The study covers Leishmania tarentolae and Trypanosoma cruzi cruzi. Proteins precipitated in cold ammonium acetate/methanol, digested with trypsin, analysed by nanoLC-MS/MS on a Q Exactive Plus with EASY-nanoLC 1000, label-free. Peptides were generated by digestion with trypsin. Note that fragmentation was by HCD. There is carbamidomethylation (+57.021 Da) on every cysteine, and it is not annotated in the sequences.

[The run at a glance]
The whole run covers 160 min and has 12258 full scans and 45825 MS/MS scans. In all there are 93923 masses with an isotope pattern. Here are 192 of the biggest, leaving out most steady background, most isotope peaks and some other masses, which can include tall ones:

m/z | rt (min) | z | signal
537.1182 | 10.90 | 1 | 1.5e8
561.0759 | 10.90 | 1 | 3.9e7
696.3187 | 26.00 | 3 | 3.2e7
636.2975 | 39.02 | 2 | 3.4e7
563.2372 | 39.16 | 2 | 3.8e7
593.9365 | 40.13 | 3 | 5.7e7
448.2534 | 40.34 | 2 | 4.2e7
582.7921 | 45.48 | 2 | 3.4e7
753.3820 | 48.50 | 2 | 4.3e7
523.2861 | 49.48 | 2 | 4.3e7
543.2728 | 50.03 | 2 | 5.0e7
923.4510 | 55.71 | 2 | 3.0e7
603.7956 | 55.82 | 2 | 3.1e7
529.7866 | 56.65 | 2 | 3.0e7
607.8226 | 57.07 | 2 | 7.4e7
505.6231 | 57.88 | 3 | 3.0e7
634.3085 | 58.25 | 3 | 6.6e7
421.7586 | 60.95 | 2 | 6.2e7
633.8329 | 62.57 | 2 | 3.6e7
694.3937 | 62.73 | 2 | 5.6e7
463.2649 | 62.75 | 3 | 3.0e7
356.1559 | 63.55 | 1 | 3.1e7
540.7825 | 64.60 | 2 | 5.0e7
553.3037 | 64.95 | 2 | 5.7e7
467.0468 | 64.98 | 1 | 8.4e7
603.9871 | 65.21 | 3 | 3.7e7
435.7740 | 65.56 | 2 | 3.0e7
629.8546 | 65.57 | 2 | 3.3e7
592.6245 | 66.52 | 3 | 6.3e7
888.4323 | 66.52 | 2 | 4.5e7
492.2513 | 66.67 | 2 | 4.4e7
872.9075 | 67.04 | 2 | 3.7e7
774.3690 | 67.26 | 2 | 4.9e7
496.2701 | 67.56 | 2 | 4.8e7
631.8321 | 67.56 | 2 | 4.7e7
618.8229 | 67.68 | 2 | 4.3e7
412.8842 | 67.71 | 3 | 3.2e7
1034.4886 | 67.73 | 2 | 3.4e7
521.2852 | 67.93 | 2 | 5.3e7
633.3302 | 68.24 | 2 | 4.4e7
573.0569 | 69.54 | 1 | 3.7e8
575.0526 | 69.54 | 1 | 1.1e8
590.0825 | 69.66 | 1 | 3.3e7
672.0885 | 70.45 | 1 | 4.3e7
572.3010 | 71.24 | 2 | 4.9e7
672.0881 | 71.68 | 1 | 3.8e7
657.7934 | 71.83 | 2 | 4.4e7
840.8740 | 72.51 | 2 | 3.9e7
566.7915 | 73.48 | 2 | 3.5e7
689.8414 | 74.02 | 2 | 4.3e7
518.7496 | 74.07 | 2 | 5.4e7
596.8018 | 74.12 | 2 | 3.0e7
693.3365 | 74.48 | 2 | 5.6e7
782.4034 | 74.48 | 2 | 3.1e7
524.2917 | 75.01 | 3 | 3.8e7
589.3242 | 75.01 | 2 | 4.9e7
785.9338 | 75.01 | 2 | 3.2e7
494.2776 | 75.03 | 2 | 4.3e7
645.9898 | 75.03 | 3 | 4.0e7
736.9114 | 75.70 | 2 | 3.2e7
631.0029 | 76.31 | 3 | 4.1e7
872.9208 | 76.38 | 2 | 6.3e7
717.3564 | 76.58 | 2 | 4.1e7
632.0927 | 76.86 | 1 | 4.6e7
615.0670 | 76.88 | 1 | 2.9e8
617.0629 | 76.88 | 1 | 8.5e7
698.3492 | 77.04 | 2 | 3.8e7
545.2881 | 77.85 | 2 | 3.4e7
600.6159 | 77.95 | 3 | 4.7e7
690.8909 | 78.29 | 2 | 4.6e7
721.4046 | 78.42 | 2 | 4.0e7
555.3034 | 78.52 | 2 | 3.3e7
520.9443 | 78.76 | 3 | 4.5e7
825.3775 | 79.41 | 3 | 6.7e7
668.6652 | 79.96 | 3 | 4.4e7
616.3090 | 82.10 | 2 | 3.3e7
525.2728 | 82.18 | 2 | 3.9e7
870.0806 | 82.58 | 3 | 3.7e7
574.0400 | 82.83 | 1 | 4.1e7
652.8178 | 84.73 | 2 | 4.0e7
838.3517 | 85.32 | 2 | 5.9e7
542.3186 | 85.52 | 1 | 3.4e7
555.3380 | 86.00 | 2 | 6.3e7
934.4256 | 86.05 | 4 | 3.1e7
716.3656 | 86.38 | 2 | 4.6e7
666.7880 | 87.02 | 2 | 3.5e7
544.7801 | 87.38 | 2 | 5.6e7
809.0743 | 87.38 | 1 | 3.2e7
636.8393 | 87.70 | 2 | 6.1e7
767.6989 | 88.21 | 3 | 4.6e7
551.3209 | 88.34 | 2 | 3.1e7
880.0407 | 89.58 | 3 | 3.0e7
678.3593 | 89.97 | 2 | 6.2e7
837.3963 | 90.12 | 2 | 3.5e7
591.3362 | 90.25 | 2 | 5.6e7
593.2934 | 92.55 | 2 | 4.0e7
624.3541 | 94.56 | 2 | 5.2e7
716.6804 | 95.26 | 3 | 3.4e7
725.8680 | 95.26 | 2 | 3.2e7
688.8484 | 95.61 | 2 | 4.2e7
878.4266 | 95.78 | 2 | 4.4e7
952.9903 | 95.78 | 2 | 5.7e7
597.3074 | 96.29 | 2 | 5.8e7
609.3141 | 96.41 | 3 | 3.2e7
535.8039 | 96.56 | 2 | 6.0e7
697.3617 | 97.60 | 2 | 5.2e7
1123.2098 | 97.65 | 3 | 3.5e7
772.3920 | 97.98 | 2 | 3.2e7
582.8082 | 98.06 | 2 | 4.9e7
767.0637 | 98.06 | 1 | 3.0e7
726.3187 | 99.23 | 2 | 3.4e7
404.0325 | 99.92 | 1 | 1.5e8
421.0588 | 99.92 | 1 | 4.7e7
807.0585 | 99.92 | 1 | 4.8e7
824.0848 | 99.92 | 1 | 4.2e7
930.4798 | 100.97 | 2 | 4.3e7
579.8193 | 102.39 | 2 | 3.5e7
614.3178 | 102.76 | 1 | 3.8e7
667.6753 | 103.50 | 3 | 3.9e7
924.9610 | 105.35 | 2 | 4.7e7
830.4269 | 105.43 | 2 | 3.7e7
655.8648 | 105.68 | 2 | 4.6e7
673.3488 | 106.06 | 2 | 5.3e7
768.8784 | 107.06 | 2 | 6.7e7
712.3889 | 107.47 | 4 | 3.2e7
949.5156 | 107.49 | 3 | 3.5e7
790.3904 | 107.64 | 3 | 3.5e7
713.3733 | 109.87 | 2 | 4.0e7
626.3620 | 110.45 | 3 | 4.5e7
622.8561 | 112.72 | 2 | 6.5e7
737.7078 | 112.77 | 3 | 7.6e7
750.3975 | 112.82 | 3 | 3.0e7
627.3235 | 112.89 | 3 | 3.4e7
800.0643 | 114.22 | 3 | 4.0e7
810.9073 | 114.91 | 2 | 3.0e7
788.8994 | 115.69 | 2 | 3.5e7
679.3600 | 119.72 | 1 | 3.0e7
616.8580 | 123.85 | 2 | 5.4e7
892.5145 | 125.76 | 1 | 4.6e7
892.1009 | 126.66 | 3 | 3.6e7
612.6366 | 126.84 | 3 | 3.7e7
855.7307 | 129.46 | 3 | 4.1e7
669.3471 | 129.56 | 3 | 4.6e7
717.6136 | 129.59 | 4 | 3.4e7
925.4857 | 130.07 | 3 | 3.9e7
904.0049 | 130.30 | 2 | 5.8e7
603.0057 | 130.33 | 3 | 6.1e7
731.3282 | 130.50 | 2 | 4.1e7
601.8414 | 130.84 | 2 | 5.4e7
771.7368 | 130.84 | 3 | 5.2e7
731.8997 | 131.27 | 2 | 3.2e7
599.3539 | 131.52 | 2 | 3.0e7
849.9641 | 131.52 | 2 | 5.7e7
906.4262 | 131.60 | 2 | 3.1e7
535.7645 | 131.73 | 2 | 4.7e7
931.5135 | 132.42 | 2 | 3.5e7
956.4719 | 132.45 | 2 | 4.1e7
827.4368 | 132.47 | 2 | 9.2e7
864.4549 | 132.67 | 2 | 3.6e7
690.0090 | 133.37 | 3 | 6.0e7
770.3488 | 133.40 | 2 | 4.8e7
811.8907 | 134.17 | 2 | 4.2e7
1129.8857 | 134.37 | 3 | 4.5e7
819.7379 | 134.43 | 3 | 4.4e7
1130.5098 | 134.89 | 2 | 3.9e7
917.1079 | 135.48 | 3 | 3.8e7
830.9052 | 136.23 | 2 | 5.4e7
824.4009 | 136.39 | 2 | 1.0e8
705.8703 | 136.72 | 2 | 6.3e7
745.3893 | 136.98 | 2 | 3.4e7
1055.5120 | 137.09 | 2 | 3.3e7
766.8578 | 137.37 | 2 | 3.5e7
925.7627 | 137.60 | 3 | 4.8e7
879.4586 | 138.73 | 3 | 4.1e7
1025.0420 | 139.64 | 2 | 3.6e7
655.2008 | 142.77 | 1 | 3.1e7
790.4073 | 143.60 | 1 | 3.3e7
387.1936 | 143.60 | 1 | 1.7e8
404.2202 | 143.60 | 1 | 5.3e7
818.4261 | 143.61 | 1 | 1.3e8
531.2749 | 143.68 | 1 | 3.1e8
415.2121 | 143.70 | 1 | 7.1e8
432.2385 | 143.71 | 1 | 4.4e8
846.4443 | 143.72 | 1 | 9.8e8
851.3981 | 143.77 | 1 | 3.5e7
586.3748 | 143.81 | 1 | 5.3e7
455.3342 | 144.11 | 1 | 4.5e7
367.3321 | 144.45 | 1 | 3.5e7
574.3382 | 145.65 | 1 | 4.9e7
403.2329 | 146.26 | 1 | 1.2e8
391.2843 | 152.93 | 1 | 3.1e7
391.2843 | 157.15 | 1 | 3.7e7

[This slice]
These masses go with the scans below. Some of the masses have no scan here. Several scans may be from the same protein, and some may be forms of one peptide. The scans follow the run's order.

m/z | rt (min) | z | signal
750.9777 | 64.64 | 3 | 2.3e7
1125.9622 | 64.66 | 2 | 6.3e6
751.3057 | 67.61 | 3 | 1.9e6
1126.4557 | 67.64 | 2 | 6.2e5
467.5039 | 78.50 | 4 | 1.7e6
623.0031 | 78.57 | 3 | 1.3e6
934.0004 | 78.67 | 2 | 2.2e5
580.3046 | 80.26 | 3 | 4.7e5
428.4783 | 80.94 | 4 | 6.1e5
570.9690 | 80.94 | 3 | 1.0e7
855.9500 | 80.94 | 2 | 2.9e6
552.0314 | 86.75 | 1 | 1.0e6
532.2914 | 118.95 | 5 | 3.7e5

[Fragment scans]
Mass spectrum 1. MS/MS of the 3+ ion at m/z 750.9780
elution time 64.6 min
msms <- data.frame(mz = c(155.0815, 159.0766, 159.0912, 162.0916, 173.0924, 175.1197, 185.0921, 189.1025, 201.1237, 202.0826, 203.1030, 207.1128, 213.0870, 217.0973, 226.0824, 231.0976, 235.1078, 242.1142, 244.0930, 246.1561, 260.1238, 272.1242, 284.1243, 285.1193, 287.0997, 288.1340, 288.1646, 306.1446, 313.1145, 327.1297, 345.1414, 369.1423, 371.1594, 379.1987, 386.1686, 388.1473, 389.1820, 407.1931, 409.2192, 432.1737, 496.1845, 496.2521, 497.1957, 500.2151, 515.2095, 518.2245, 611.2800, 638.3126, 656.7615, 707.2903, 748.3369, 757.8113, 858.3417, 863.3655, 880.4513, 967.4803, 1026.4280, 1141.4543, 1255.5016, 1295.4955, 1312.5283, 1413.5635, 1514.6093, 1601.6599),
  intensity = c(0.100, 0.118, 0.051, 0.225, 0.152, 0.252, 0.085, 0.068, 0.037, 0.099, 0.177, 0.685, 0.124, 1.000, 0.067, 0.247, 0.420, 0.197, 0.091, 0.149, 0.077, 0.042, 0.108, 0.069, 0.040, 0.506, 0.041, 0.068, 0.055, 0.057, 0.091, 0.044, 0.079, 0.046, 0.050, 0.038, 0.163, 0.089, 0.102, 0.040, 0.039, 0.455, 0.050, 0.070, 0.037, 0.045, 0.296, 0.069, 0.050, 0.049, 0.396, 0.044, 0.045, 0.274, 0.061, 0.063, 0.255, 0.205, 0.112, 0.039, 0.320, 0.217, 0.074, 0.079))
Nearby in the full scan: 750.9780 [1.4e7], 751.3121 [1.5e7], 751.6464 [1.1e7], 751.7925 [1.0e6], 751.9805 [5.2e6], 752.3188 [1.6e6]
Matched peaks: y(1) = 175.1197; y(2) = 246.1561; y(3) = 409.2192; y(4) = 496.2521; y(5) = 611.2800; y(6) = 748.3369; y(7) = 863.3655; y(8) = 1026.4280; y(9) = 1141.4543; y(10) = 1255.5016; y(11) = 1312.5283; y(11)^2 = 656.7615; y(12) = 1413.5635; y(12)^2 = 707.2903; y(13) = 1514.6093; y(13)^2 = 757.8113; y(14) = 1601.6599; y(15)^2 = 858.3417; b(2) = 235.1078; b(3) = 306.1446; b(4) = 407.1931; y(11)-17 = 1295.4955; b(2)-18 = 217.0973; b(3)-18 = 288.1340; b(4)-18 = 389.1820; b(5)-18 = 518.2245; a(2) = 207.1128; a(4) = 379.1987; internal AT-18 = 155.0815; internal SA = 159.0766; internal AT = 173.0924; internal TT-18 = 185.0921; internal NS = 202.0826; internal TT = 203.1030; internal TE-18 = 213.0870; internal EN-18 = 226.0824; internal TE = 231.0976; internal SAT-18 = 242.1142; internal EN = 244.0930; internal SAT = 260.1238; internal GND = 287.0997; internal TEN-18 = 327.1297; internal TEN = 345.1414; internal TGND = 388.1473; internal TENS = 432.1737
Interpretation: FSATENSTTGNDYDHDSYAR (99%)

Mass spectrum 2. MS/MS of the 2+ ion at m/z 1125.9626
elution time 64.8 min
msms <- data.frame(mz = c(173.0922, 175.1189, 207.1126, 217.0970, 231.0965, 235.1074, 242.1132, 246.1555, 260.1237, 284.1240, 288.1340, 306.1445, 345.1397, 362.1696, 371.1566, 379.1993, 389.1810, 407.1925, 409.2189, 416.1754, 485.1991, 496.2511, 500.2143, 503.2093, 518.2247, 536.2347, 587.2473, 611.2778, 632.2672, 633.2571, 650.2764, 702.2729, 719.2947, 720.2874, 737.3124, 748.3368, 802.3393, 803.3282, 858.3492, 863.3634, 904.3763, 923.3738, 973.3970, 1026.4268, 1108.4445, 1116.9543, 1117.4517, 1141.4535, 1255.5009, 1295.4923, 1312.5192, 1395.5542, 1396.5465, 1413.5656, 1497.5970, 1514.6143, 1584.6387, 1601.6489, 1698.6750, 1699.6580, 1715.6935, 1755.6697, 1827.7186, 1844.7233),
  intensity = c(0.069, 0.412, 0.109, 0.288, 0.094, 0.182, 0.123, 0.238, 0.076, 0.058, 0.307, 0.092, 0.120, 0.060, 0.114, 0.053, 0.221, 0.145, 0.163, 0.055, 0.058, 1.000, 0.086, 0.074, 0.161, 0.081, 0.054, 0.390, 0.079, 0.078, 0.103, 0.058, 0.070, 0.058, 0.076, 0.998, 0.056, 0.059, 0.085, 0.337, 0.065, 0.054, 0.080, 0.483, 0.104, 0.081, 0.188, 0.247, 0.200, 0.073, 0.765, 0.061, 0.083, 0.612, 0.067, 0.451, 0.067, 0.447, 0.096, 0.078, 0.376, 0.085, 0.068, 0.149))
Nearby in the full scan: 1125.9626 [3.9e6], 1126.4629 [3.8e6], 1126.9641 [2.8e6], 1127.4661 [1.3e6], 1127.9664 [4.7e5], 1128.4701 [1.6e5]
The same neutral mass as scan 1, in a different charge state and at about the same time. Shared peaks include that scan's y(8), y(9), y(10), y(11), y(12), y(13), y(14) and y(15)^2.
Matched peaks: y(1) = 175.1189; y(2) = 246.1555; y(3) = 409.2189; y(4) = 496.2511; y(5) = 611.2778; y(6) = 748.3368; y(7) = 863.3634; y(8) = 1026.4268; y(9) = 1141.4535; y(10) = 1255.5009; y(11) = 1312.5192; y(12) = 1413.5656; y(13) = 1514.6143; y(14) = 1601.6489; y(15) = 1715.6935; y(15)^2 = 858.3492; y(16) = 1844.7233; y(17)^2 = 973.3970; b(2) = 235.1074; b(3) = 306.1445; b(4) = 407.1925; b(5) = 536.2347; b(6) = 650.2764; b(7) = 737.3124; b(16) = 1755.6697; y(11)-17 = 1295.4923; y(12)-18 = 1395.5542; y(12)-17 = 1396.5465; y(13)-17 = 1497.5970; y(15)-17 = 1698.6750; y(16)-17 = 1827.7186; b(2)-18 = 217.0970; b(3)-18 = 288.1340; b(4)-18 = 389.1810; b(5)-18 = 518.2247; b(6)-18 = 632.2672; b(6)-17 = 633.2571; b(7)-18 = 719.2947; b(7)-17 = 720.2874; a(2) = 207.1126; a(4) = 379.1993; precursor-18^2 = 1116.9543; precursor-17^2 = 1117.4517; internal AT = 173.0922; internal TE = 231.0965; internal SAT-18 = 242.1132; internal SAT = 260.1237; internal TEN = 345.1397; internal ATEN = 416.1754
Interpretation: FSATENSTTGNDYDHDSYAR (99%)

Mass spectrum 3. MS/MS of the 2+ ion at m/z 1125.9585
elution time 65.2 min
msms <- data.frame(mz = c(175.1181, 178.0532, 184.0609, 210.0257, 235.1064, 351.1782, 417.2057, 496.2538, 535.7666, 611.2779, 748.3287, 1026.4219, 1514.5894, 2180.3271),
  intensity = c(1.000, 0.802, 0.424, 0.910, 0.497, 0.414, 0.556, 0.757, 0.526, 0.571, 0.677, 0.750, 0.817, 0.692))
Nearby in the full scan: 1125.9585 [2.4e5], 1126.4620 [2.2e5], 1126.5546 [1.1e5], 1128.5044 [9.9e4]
The same precursor as scan 2 and at about the same time. Recurring here: scan 2's b(2), y(1), y(4), y(5), y(6), y(8) and y(13).
Matched peaks: y(1) = 175.1181; y(4) = 496.2538; y(5) = 611.2779; y(6) = 748.3287; y(8) = 1026.4219; y(13) = 1514.5894; b(2) = 235.1064
Interpretation: FSATENSTTGNDYDHDSYAR (90%)

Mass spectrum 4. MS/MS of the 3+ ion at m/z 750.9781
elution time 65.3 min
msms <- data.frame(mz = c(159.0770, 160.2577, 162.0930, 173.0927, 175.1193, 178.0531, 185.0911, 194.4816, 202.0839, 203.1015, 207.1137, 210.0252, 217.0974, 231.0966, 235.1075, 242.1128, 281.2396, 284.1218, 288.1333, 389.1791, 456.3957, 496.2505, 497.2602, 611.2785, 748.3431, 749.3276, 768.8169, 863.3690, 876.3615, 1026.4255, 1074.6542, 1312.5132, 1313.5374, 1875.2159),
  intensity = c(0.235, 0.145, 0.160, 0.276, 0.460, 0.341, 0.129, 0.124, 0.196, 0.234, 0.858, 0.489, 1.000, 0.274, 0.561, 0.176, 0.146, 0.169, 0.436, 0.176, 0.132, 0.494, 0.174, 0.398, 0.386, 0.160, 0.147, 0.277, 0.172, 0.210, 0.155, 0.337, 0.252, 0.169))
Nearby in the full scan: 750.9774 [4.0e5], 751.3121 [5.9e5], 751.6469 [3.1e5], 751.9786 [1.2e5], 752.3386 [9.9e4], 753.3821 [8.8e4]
Same precursor as scan 1. Recurring here: scan 1's b(2), y(1), y(4), y(5), y(6), y(7), y(8) and y(11).
Matched peaks: y(1) = 175.1193; y(4) = 496.2505; y(5) = 611.2785; y(6) = 748.3431; y(7) = 863.3690; y(8) = 1026.4255; y(11) = 1312.5132; b(2) = 235.1075; b(2)-18 = 217.0974; b(3)-18 = 288.1333; b(4)-18 = 389.1791; a(2) = 207.1137; internal SA = 159.0770; internal AT = 173.0927; internal TT-18 = 185.0911; internal NS = 202.0839; internal TT = 203.1015; internal TE = 231.0966
Interpretation: FSATENSTTGNDYDHDSYAR (90%)

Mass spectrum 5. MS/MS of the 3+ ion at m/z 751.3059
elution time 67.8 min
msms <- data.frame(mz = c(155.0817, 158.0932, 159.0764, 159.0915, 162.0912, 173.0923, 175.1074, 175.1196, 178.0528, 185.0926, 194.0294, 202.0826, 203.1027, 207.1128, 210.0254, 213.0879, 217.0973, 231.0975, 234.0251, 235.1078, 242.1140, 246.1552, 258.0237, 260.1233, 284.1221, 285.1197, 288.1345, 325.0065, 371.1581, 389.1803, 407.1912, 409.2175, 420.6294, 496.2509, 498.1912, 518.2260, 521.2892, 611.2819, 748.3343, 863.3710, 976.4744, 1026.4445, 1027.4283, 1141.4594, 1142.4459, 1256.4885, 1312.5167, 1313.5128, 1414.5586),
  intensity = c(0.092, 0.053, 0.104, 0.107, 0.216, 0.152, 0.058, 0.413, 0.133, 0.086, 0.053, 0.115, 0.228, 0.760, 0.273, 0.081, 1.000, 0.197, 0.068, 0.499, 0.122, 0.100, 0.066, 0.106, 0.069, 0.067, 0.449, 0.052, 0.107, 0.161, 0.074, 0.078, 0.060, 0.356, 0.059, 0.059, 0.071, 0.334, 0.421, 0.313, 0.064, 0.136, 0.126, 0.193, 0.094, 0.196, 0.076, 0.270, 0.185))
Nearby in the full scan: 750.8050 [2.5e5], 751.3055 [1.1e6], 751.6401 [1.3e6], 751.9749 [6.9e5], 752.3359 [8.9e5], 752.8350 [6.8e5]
Compared with scan 4, this peptide measures about 0.98 Da heavier. The peaks in common include scan 4's b(2), y(1), y(4), y(5), y(6), y(7) and y(8). Shifted by that mass: scan 4's y(11) to 1313.5128.
Matched peaks: y(1) = 175.1196; y(2) = 246.1552; y(3) = 409.2175; y(4) = 496.2509; y(5) = 611.2819; y(6) = 748.3343; y(7) = 863.3710; y(8) = 1026.4445; y(9) = 1141.4594; y(10) = 1256.4885; y(11) = 1313.5128; y(12) = 1414.5586; b(2) = 235.1078; b(4) = 407.1912; y(1)-17 = 158.0932; b(2)-18 = 217.0973; b(3)-18 = 288.1345; b(4)-18 = 389.1803; b(5)-18 = 518.2260; a(2) = 207.1128; internal AT-18 = 155.0817; internal SA = 159.0764; internal AT = 173.0923; internal TT-28 = 175.1074; internal TT-18 = 185.0926; internal NS = 202.0826; internal TT = 203.1027; internal TE-18 = 213.0879; internal TE = 231.0975; internal SAT-18 = 242.1140; internal SAT = 260.1233
Interpretation: FSATENSTTGN[Deamidated]DYDHDSYAR (95%)

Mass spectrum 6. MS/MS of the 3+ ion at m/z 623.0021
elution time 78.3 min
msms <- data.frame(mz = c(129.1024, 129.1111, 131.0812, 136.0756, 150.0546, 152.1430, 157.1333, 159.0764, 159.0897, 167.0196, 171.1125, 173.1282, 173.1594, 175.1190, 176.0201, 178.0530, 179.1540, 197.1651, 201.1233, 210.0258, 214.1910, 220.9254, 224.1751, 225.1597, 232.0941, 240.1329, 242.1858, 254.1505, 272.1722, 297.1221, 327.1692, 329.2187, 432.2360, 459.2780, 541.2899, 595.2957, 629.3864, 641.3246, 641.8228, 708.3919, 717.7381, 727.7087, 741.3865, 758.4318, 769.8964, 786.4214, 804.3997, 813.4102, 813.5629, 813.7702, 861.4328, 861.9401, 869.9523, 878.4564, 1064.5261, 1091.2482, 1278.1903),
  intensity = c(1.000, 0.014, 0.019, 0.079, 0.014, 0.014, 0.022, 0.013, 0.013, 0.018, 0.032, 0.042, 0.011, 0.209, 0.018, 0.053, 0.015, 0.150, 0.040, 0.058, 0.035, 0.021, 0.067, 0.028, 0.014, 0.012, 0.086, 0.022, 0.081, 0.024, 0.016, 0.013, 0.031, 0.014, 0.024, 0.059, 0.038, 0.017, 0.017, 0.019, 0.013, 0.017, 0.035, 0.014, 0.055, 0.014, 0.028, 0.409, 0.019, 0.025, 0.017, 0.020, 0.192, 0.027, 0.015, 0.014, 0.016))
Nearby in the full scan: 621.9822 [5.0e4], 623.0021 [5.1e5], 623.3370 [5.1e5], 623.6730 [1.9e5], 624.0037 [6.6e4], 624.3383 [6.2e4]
Matched peaks: y(1) = 175.1190; y(3) = 459.2780; y(5) = 629.3864; y(6) = 758.4318; y(8)^2 = 541.2899; y(10)^2 = 641.3246; y(12)^2 = 741.3865; y(13)^2 = 769.8964; y(14)^2 = 813.4102; y(15)^2 = 869.9523; b(2) = 242.1858; b(3) = 329.2187; y(7)-17 = 878.4564; y(8)-17 = 1064.5261; y(14)-18^2 = 804.3997; y(15)-17^2 = 861.4328; b(2)-18 = 224.1751; b(2)-17 = 225.1597; a(2) = 214.1910; internal SGS = 232.0941; immonium W = 159.0897; y(10)^2+i = 641.8228; y(15)-17^2+i = 861.9401
Interpretation: KLSGSLAEWHEAVQRR (99%)

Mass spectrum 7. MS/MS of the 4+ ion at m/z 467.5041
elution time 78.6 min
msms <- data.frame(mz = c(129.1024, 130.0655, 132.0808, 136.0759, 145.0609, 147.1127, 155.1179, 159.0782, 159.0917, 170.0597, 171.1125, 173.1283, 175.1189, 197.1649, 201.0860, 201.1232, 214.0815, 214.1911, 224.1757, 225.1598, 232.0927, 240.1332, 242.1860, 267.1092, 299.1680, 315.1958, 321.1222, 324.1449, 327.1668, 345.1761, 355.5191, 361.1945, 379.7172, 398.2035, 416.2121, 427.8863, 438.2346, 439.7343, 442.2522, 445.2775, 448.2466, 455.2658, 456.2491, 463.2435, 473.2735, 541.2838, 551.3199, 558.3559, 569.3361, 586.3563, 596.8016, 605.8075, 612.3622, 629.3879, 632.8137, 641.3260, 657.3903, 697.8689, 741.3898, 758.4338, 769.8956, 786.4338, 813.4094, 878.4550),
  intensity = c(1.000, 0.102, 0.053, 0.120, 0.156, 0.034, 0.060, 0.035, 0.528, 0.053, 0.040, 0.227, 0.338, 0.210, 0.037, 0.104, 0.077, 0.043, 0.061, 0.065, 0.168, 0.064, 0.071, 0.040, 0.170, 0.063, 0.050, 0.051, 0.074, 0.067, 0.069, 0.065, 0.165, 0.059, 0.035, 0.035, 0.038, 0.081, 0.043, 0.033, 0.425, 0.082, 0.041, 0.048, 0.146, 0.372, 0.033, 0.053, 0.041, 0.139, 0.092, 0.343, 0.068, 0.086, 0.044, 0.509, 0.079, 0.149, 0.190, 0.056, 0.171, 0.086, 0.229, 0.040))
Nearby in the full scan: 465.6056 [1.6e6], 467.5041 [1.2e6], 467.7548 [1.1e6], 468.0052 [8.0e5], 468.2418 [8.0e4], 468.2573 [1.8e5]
Same neutral mass as scan 6, at another charge and at about the same time. Shared peaks include that scan's y(1), y(5), y(6), y(8)^2, y(10)^2, y(12)^2, y(13)^2 and y(14)^2.
Matched peaks: y(1) = 175.1189; y(5) = 629.3879; y(5)^2 = 315.1958; y(6) = 758.4338; y(6)^2 = 379.7172; y(7)^2 = 448.2466; y(7)^3 = 299.1680; y(8)^2 = 541.2838; y(8)^3 = 361.1945; y(9)^2 = 605.8075; y(10)^2 = 641.3260; y(10)^3 = 427.8863; y(11)^2 = 697.8689; y(12)^2 = 741.3898; y(13)^2 = 769.8956; y(14)^2 = 813.4094; b(2) = 242.1860; b(5) = 473.2735; b(6) = 586.3563; b(7) = 657.3903; b(8) = 786.4338; y(3)-17 = 442.2522; y(5)-17 = 612.3622; y(7)-17 = 878.4550; y(7)-17^2 = 439.7343; y(9)-18^2 = 596.8016; y(10)-17^2 = 632.8137; b(2)-18 = 224.1757; b(2)-17 = 225.1598; b(5)-18 = 455.2658; b(5)-17 = 456.2491; b(6)-17 = 569.3361; a(2) = 214.1911; a(5) = 445.2775; precursor-17^4 = 463.2435; internal SG = 145.0609; internal AV = 171.1125; internal LS-28 = 173.1283; internal AE = 201.0860; internal LS = 201.1232; internal SGS-18 = 214.0815; internal SGS = 232.0927; internal HE = 267.1092; internal WH = 324.1449; internal LSGS = 345.1761; immonium W = 159.0917
Interpretation: KLSGSLAEWHEAVQRR (99%)

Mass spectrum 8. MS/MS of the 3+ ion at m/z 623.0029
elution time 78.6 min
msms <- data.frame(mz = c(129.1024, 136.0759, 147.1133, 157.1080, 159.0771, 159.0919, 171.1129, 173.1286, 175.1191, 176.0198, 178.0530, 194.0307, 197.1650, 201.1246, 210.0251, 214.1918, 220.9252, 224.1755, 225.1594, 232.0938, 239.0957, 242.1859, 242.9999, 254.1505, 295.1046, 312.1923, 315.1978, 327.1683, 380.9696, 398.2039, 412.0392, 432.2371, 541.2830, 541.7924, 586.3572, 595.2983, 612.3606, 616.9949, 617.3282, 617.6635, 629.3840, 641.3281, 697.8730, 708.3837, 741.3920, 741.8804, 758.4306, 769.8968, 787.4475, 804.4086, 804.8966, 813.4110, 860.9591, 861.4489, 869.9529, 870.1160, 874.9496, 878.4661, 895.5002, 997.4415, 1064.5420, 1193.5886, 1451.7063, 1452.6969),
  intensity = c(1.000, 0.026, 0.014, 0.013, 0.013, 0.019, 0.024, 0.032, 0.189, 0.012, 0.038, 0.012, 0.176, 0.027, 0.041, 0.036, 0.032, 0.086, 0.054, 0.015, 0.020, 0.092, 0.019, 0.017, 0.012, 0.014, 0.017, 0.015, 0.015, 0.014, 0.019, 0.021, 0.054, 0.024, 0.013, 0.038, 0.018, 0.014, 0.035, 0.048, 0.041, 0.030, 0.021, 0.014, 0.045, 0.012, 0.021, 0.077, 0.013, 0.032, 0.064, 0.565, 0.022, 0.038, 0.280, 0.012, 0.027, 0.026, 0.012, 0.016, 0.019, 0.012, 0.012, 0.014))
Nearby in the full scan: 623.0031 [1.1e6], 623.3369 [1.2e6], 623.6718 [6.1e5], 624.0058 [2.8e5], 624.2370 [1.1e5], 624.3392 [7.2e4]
Same neutral mass as scan 7, in a different charge state and at about the same time. The peaks in common include scan 7's y(5)^2, y(6), y(8)^2, y(10)^2, y(11)^2, y(12)^2, y(13)^2 and y(14)^2.
Matched peaks: y(1) = 175.1191; y(5) = 629.3840; y(5)^2 = 315.1978; y(6) = 758.4306; y(7) = 895.5002; y(8)^2 = 541.2830; y(10)^2 = 641.3281; y(11)^2 = 697.8730; y(12)^2 = 741.3920; y(13)^2 = 769.8968; y(14)^2 = 813.4110; y(15)^2 = 869.9529; b(2) = 242.1859; b(6) = 586.3572; y(1)-18 = 157.1080; y(5)-17 = 612.3606; y(7)-17 = 878.4661; y(8)-17 = 1064.5420; y(9)-17 = 1193.5886; y(14)-18^2 = 804.4086; y(14)-17^2 = 804.8966; y(15)-18^2 = 860.9591; y(15)-17^2 = 861.4489; b(2)-18 = 224.1755; b(2)-17 = 225.1594; b(3)-17 = 312.1923; a(2) = 214.1918; precursor-18^3 = 616.9949; precursor-17^3 = 617.3282; internal AV = 171.1129; internal LS-28 = 173.1286; internal LS = 201.1246; internal SGS = 232.0938; immonium W = 159.0919; precursor-17^3+i = 617.6635
Interpretation: KLSGSLAEWHEAVQRR (99%)

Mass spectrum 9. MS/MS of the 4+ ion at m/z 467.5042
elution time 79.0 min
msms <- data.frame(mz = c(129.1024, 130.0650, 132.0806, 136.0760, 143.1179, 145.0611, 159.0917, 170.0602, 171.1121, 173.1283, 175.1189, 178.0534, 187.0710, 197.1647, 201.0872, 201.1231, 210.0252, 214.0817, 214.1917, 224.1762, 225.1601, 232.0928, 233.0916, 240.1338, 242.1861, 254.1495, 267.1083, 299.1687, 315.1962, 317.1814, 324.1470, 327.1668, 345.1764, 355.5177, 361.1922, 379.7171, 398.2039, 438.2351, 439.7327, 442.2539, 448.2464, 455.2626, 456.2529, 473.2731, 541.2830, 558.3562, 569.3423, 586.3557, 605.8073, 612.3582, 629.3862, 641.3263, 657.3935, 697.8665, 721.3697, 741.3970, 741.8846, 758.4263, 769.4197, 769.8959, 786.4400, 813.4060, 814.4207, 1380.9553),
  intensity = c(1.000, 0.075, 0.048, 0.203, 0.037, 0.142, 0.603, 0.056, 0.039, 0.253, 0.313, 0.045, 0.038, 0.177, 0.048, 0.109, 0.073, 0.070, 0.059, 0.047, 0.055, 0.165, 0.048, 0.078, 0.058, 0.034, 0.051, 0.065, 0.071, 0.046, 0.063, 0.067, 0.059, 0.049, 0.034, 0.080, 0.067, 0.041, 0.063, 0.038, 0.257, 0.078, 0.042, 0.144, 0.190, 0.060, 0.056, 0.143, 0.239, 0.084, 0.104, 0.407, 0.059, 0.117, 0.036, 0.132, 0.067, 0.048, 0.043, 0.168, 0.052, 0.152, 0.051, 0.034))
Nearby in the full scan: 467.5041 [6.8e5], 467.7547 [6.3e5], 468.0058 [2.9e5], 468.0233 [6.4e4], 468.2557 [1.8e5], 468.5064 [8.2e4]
Same precursor as scan 7 and at about the same time. The peaks in common include scan 7's y(7)^3, y(8)^2, y(8)^3, y(9)^2, y(10)^2, y(11)^2, y(13)^2 and y(14)^2.
Matched peaks: y(1) = 175.1189; y(5) = 629.3862; y(5)^2 = 315.1962; y(6) = 758.4263; y(6)^2 = 379.7171; y(7)^2 = 448.2464; y(7)^3 = 299.1687; y(8)^2 = 541.2830; y(8)^3 = 361.1922; y(9)^2 = 605.8073; y(10)^2 = 641.3263; y(11)^2 = 697.8665; y(13)^2 = 769.8959; y(14)^2 = 813.4060; b(2) = 242.1861; b(5) = 473.2731; b(6) = 586.3557; b(7) = 657.3935; b(8) = 786.4400; y(3)-17 = 442.2539; y(5)-17 = 612.3582; y(7)-17^2 = 439.7327; b(2)-18 = 224.1762; b(2)-17 = 225.1601; b(5)-18 = 455.2626; a(2) = 214.1917; internal AV-28 = 143.1179; internal SG = 145.0611; internal AV = 171.1121; internal LS-28 = 173.1283; internal AE = 201.0872; internal LS = 201.1231; internal SGS-18 = 214.0817; internal SGS = 232.0928; internal HE = 267.1083; internal WH = 324.1470; internal LSGS = 345.1764; immonium W = 159.0917
Interpretation: KLSGSLAEWHEAVQRR (99%)

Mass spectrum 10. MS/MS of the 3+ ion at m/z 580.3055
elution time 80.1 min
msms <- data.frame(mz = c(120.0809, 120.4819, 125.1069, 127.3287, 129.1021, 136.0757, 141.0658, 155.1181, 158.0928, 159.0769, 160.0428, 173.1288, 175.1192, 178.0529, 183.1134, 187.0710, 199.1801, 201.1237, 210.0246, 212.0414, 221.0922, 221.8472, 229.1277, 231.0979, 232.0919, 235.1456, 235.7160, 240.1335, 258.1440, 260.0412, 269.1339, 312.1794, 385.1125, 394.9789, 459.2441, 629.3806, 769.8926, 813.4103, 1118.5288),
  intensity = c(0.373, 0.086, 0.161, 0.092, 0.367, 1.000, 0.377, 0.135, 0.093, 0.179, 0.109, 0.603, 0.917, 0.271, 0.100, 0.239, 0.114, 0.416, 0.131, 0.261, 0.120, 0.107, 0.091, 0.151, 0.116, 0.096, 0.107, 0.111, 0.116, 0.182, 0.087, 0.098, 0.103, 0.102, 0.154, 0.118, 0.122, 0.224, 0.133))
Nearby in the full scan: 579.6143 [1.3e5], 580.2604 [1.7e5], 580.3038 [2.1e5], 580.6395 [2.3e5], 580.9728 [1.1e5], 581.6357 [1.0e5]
Against scan 6, this peptide measures about 128.09 Da lighter. Recurring here: that scan's y(1), y(5), y(13)^2 and y(14)^2. Moved by the same mass: that scan's b(3) to 201.1237 (b(2) here).
Matched peaks: y(1) = 175.1192; y(5) = 629.3806; y(13)^2 = 769.8926; y(14)^2 = 813.4103; b(2) = 201.1237; b(3) = 258.1440; y(1)-17 = 158.0928; b(2)-18 = 183.1134; b(3)-18 = 240.1335; a(2) = 173.1288; internal SGS = 232.0919
Interpretation: LSGSLAEWHEAVQRR (75%)

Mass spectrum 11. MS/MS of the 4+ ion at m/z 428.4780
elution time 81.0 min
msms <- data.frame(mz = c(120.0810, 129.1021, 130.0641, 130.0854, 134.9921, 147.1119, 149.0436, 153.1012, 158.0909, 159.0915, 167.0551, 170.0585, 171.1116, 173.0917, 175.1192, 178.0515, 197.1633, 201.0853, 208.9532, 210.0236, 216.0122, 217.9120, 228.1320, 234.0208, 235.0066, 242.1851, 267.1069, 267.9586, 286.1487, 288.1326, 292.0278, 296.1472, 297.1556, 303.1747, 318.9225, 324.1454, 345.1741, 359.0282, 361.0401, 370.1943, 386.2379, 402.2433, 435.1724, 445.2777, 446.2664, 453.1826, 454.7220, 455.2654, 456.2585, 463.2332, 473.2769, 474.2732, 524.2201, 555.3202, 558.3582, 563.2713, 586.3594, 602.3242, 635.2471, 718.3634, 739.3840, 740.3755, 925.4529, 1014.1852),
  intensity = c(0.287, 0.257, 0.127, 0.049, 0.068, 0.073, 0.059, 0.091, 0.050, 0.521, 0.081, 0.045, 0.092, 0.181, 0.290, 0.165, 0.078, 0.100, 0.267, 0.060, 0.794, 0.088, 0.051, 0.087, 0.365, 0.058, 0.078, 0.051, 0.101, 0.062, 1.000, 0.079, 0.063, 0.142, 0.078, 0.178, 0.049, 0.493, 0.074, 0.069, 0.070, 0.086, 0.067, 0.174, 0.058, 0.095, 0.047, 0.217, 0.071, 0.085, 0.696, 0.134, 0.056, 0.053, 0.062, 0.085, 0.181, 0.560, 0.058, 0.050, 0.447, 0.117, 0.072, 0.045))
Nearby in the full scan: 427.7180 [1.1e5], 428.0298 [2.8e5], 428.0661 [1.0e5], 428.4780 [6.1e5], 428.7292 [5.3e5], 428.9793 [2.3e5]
Against scan 6, the neutral mass is about 156.10 Da lighter. Recurring here: scan 6's b(2) and y(1). Shifted by that mass, divided by the ion's charge: scan 6's y(3) to 303.1747 (y(2) here), y(6) to 602.3242 (y(5) here), y(8)^2 to 463.2332 (y(7)^2 here), y(10)^2 to 563.2713 (y(9)^2 here).
Matched peaks: y(1) = 175.1192; y(2) = 303.1747; y(3) = 402.2433; y(5) = 602.3242; y(6) = 739.3840; y(6)^2 = 370.1943; y(7) = 925.4529; y(7)^2 = 463.2332; y(9)^2 = 563.2713; b(2) = 242.1851; b(4) = 386.2379; b(5) = 473.2769; b(6) = 586.3594; y(1)-17 = 158.0909; y(2)-17 = 286.1487; y(4)-17 = 456.2585; y(7)-17^2 = 454.7220; b(5)-18 = 455.2654; b(5)-18^2 = 228.1320; a(5) = 445.2777; a(6) = 558.3582; internal LSGS = 345.1741; internal EWH-18 = 435.1724; internal EWH = 453.1826; internal AEWH = 524.2201; immonium W = 159.0915
Interpretation: KLSGSLAEWHEAVQR (99%)

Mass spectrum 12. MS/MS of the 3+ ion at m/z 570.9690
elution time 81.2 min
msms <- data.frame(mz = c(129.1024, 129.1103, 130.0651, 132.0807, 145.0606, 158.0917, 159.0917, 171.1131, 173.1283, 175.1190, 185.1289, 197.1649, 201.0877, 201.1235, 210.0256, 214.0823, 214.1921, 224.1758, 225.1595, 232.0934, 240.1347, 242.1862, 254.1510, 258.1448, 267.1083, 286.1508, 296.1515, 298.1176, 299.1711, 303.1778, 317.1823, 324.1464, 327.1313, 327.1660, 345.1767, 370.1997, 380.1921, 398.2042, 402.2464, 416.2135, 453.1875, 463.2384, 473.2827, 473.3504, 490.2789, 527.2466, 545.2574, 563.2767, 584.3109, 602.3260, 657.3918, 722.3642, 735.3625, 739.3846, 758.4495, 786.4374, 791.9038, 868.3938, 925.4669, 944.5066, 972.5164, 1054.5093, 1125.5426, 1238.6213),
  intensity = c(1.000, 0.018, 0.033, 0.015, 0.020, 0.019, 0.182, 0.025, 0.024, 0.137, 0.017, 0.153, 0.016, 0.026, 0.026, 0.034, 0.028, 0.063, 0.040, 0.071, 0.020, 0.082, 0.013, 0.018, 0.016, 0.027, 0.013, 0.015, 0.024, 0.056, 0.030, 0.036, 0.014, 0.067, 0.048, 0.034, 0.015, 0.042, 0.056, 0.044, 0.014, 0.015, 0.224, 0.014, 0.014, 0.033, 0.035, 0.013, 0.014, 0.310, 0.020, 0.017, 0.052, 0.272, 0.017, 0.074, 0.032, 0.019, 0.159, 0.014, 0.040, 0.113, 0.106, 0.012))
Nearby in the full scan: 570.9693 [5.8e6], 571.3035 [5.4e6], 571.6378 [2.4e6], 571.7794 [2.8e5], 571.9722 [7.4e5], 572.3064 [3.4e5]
The same neutral mass as scan 11, in a different charge state and at about the same time. The peaks in common include that scan's y(2), y(3), y(5), y(6), y(6)^2, y(7), y(7)^2 and y(9)^2.
Matched peaks: y(1) = 175.1190; y(2) = 303.1778; y(3) = 402.2464; y(4) = 473.2827; y(5) = 602.3260; y(6) = 739.3846; y(6)^2 = 370.1997; y(7) = 925.4669; y(7)^2 = 463.2384; y(8) = 1054.5093; y(9) = 1125.5426; y(9)^2 = 563.2767; y(13)^2 = 735.3625; y(14)^2 = 791.9038; b(2) = 242.1862; b(7) = 657.3918; b(8) = 786.4374; b(9) = 972.5164; b(11) = 1238.6213; y(1)-17 = 158.0917; y(2)-17 = 286.1508; y(5)-18 = 584.3109; y(6)-17 = 722.3642; b(2)-18 = 224.1758; b(2)-17 = 225.1595; a(2) = 214.1921; internal SG = 145.0606; internal AV = 171.1131; internal LS-28 = 173.1283; internal LA = 185.1289; internal AE = 201.0877; internal LS = 201.1235; internal SGS-18 = 214.0823; internal SGS = 232.0934; internal LSG-18 = 240.1347; internal LSG = 258.1448; internal HE = 267.1083; internal WH-28 = 296.1515; internal AVQ = 299.1711; internal WH = 324.1464; internal LSGS = 345.1767; internal EWH = 453.1875; immonium W = 159.0917
Interpretation: KLSGSLAEWHEAVQR (99%)

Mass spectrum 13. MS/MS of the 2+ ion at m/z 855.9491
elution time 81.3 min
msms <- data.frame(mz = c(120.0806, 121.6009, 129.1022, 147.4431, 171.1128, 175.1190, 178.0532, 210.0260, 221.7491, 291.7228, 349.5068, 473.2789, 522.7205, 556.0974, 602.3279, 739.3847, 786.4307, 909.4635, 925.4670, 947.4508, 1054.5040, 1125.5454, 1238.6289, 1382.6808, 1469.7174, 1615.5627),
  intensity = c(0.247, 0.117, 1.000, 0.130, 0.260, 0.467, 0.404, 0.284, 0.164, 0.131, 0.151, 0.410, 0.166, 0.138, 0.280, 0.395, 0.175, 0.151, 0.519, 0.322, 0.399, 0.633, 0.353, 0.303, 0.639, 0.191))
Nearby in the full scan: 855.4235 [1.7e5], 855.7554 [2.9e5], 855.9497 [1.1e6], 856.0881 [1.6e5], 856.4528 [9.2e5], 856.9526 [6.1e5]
Same neutral mass as scan 11, in a different charge state and at about the same time. Shared peaks include that scan's b(5), y(1), y(5), y(6) and y(7).
Matched peaks: y(1) = 175.1190; y(5) = 602.3279; y(6) = 739.3847; y(7) = 925.4670; y(8) = 1054.5040; y(9) = 1125.5454; y(12) = 1382.6808; y(13) = 1469.7174; b(5) = 473.2789; b(8) = 786.4307; b(11) = 1238.6289; internal AV = 171.1128
Interpretation: KLSGSLAEWHEAVQR (99%)

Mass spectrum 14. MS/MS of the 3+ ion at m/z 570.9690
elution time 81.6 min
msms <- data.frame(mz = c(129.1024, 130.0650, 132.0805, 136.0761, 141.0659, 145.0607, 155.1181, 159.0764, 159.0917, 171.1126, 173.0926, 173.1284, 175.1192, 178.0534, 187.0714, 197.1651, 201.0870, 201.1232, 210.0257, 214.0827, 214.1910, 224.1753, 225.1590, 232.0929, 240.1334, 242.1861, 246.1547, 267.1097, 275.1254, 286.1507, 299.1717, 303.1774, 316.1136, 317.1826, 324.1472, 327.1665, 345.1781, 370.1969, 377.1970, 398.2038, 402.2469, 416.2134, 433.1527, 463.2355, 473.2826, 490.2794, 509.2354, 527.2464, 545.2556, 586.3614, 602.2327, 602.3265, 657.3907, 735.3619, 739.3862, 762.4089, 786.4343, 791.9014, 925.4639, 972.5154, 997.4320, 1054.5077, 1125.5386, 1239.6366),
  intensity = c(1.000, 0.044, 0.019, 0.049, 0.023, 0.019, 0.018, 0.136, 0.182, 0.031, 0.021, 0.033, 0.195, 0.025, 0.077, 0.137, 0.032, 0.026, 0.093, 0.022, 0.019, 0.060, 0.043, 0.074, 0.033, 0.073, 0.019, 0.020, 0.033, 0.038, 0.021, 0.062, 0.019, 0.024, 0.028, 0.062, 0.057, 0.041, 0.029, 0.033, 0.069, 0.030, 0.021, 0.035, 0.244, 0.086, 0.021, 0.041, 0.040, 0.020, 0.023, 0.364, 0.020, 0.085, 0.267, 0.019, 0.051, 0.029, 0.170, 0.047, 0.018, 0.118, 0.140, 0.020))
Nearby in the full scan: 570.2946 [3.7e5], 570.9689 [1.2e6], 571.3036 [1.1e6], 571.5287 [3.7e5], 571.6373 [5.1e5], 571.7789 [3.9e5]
The same precursor as scan 12 and at about the same time. Recurring here: scan 12's y(6), y(6)^2, y(7), y(7)^2, y(8), y(9), y(13)^2 and y(14)^2.
Matched peaks: y(1) = 175.1192; y(2) = 303.1774; y(3) = 402.2469; y(4) = 473.2826; y(5) = 602.3265; y(6) = 739.3862; y(6)^2 = 370.1969; y(7) = 925.4639; y(7)^2 = 463.2355; y(8) = 1054.5077; y(9) = 1125.5386; y(13)^2 = 735.3619; y(14)^2 = 791.9014; b(2) = 242.1861; b(6) = 586.3614; b(7) = 657.3907; b(8) = 786.4343; b(9) = 972.5154; y(2)-17 = 286.1507; b(2)-18 = 224.1753; b(2)-17 = 225.1590; a(2) = 214.1910; internal SG = 145.0607; internal AV = 171.1126; internal AE-28 = 173.0926; internal LS-28 = 173.1284; internal AE = 201.0870; internal LS = 201.1232; internal SGS-18 = 214.0827; internal SGS = 232.0929; internal HE = 267.1097; internal AVQ = 299.1717; internal WH = 324.1472; internal LSGS = 345.1781; immonium W = 159.0917
Interpretation: KLSGSLAEWHEAVQR (99%)

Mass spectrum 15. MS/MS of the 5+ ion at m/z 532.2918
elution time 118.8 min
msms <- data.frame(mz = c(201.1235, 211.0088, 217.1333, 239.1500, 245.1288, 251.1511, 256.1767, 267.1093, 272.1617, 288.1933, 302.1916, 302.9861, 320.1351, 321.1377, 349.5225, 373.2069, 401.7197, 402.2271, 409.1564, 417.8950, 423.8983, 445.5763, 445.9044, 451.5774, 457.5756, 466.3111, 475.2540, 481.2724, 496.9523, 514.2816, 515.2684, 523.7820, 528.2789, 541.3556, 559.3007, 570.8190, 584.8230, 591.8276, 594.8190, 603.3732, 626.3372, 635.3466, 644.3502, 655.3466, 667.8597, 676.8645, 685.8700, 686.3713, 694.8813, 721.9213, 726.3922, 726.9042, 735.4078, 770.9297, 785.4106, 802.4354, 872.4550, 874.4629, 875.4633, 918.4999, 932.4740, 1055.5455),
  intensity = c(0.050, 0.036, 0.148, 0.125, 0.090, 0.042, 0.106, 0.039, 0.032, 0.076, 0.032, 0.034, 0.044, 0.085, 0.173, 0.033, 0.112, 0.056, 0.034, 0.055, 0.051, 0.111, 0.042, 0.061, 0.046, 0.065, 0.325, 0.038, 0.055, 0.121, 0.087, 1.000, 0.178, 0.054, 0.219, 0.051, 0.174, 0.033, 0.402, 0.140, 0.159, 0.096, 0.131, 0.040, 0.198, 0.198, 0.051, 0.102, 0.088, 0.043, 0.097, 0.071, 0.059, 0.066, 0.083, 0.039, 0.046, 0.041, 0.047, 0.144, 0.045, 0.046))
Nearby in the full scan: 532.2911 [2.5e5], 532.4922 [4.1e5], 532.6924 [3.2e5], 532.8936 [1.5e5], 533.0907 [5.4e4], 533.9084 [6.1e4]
Matched peaks: y(4) = 541.3556; y(6) = 802.4354; y(6)^2 = 401.7197; y(7)^2 = 475.2540; y(8)^2 = 523.7820; y(8)^3 = 349.5225; y(9)^2 = 559.3007; y(9)^3 = 373.2069; y(10)^2 = 594.8190; y(11)^2 = 644.3502; y(12)^2 = 694.8813; b(2) = 256.1767; b(4) = 466.3111; b(5) = 603.3732; b(5)^2 = 302.1916; b(7) = 918.4999; b(8) = 1055.5455; b(8)^2 = 528.2789; b(9)^2 = 584.8230; b(10)^2 = 635.3466; b(10)^3 = 423.8983; b(11)^2 = 685.8700; b(11)^3 = 457.5756; b(12)^2 = 735.4078; b(13)^2 = 770.9297; b(13)^3 = 514.2816; y(6)-17 = 785.4106; y(7)-17 = 932.4740; y(8)-17^2 = 515.2684; y(12)-17^2 = 686.3713; b(2)-17 = 239.1500; b(10)-18^2 = 626.3372; b(11)-18^2 = 676.8645; b(12)-18^2 = 726.3922; b(12)-17^2 = 726.9042; internal TV = 201.1235; internal PF-28 = 217.1333; internal PF = 245.1288; internal LH = 251.1511; internal EH = 267.1093; internal TVA = 272.1617; internal FTC = 409.1564
Interpretation: VRPLHWEHLTTVAAPFTCPIRR (99%)

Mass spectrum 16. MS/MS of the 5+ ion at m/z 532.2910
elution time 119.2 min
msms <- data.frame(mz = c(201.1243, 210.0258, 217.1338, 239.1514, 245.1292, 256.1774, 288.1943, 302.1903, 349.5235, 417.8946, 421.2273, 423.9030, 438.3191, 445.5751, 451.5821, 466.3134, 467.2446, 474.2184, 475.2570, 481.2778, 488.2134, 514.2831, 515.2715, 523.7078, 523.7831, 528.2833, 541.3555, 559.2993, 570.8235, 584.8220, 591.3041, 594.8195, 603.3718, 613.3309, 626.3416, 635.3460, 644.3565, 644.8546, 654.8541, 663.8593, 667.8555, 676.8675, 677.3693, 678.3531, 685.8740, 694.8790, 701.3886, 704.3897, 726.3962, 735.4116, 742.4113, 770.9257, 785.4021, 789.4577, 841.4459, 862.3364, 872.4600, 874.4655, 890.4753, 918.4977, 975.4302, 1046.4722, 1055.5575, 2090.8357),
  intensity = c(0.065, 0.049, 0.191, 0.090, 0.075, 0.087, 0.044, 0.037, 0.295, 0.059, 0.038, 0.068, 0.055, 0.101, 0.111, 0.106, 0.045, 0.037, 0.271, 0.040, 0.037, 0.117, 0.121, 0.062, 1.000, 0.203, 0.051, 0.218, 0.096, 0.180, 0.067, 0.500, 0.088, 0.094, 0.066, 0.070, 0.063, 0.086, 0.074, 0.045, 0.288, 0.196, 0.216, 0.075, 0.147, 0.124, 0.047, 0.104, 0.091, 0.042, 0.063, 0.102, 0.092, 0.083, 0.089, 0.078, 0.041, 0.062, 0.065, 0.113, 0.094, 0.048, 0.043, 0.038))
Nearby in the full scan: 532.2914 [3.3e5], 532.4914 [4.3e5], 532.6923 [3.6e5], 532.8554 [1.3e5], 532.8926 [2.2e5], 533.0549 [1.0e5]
The same precursor as scan 15 and at about the same time. Shared peaks include that scan's y(4), y(7)^2, y(8)^2, y(8)^3, y(9)^2, y(10)^2, y(11)^2 and y(12)^2.
Matched peaks: y(4) = 541.3555; y(5) = 701.3886; y(7)^2 = 475.2570; y(8)^2 = 523.7831; y(8)^3 = 349.5235; y(9)^2 = 559.2993; y(10)^2 = 594.8195; y(11)^2 = 644.3565; y(12)^2 = 694.8790; b(2) = 256.1774; b(4) = 466.3134; b(5) = 603.3718; b(5)^2 = 302.1903; b(6) = 789.4577; b(7) = 918.4977; b(8) = 1055.5575; b(8)^2 = 528.2833; b(9)^2 = 584.8220; b(10)^2 = 635.3460; b(10)^3 = 423.9030; b(11)^2 = 685.8740; b(12)^2 = 735.4116; b(13)^2 = 770.9257; b(13)^3 = 514.2831; y(6)-17 = 785.4021; y(8)-17^2 = 515.2715; b(2)-17 = 239.1514; b(10)-18^2 = 626.3416; b(11)-18^2 = 676.8675; b(11)-17^2 = 677.3693; b(12)-18^2 = 726.3962; a(4) = 438.3191; internal TV = 201.1243; internal PF-28 = 217.1338; internal PF = 245.1292; y(11)^2+i = 644.8546
Interpretation: VRPLHWEHLTTVAAPFTCPIRR (99%)
Probable second peptide in the scan: FFAHDEDLACVEGDLVHIKQCR/5 at m/z 532.65, with y(4) = 591.3041; y(5) = 704.3897; y(6) = 841.4459; b(7) = 862.3364

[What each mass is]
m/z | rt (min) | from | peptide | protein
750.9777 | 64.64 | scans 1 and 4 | FSATENSTTGNDYDHDSYAR | Dead/DEAH box helicase-like protein (A0A640KF27)
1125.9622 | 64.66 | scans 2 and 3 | FSATENSTTGNDYDHDSYAR | Dead/DEAH box helicase-like protein (A0A640KF27)
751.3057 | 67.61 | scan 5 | FSATENSTTGN[Deamidated]DYDHDSYAR | Dead/DEAH box helicase-like protein (A0A640KF27)
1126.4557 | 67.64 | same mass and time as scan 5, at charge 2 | FSATENSTTGN[Deamidated]DYDHDSYAR | Dead/DEAH box helicase-like protein (A0A640KF27)
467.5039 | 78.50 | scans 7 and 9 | KLSGSLAEWHEAVQRR | Dead/DEAH box helicase-like protein (A0A640KF27)
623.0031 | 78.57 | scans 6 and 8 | KLSGSLAEWHEAVQRR | Dead/DEAH box helicase-like protein (A0A640KF27)
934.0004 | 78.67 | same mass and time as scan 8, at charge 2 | KLSGSLAEWHEAVQRR | Dead/DEAH box helicase-like protein (A0A640KF27)
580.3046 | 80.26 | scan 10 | LSGSLAEWHEAVQRR (uncertain) | Dead/DEAH box helicase-like protein (A0A640KF27), if the peptide is right
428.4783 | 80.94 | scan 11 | KLSGSLAEWHEAVQR | Dead/DEAH box helicase-like protein (A0A640KF27)
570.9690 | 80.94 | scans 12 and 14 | KLSGSLAEWHEAVQR | Dead/DEAH box helicase-like protein (A0A640KF27)
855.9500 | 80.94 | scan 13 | KLSGSLAEWHEAVQR | Dead/DEAH box helicase-like protein (A0A640KF27)
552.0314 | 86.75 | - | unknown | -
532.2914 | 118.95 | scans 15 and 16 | VRPLHWEHLTTVAAPFTCPIRR | Dead/DEAH box helicase-like protein (A0A640KF27)

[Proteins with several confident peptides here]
- Scans 1, 2, 3, 4, 5, 6, 7, 8, 9, 11, 12, 13, 14, 15 and 16: 4 peptides of Dead/DEAH box helicase-like protein (LtaPh_0908600, A0A640KF27). These scans cover residues 393-408, 447-466 and 472-493 of its 769 residues. Scan 10 may belong here too.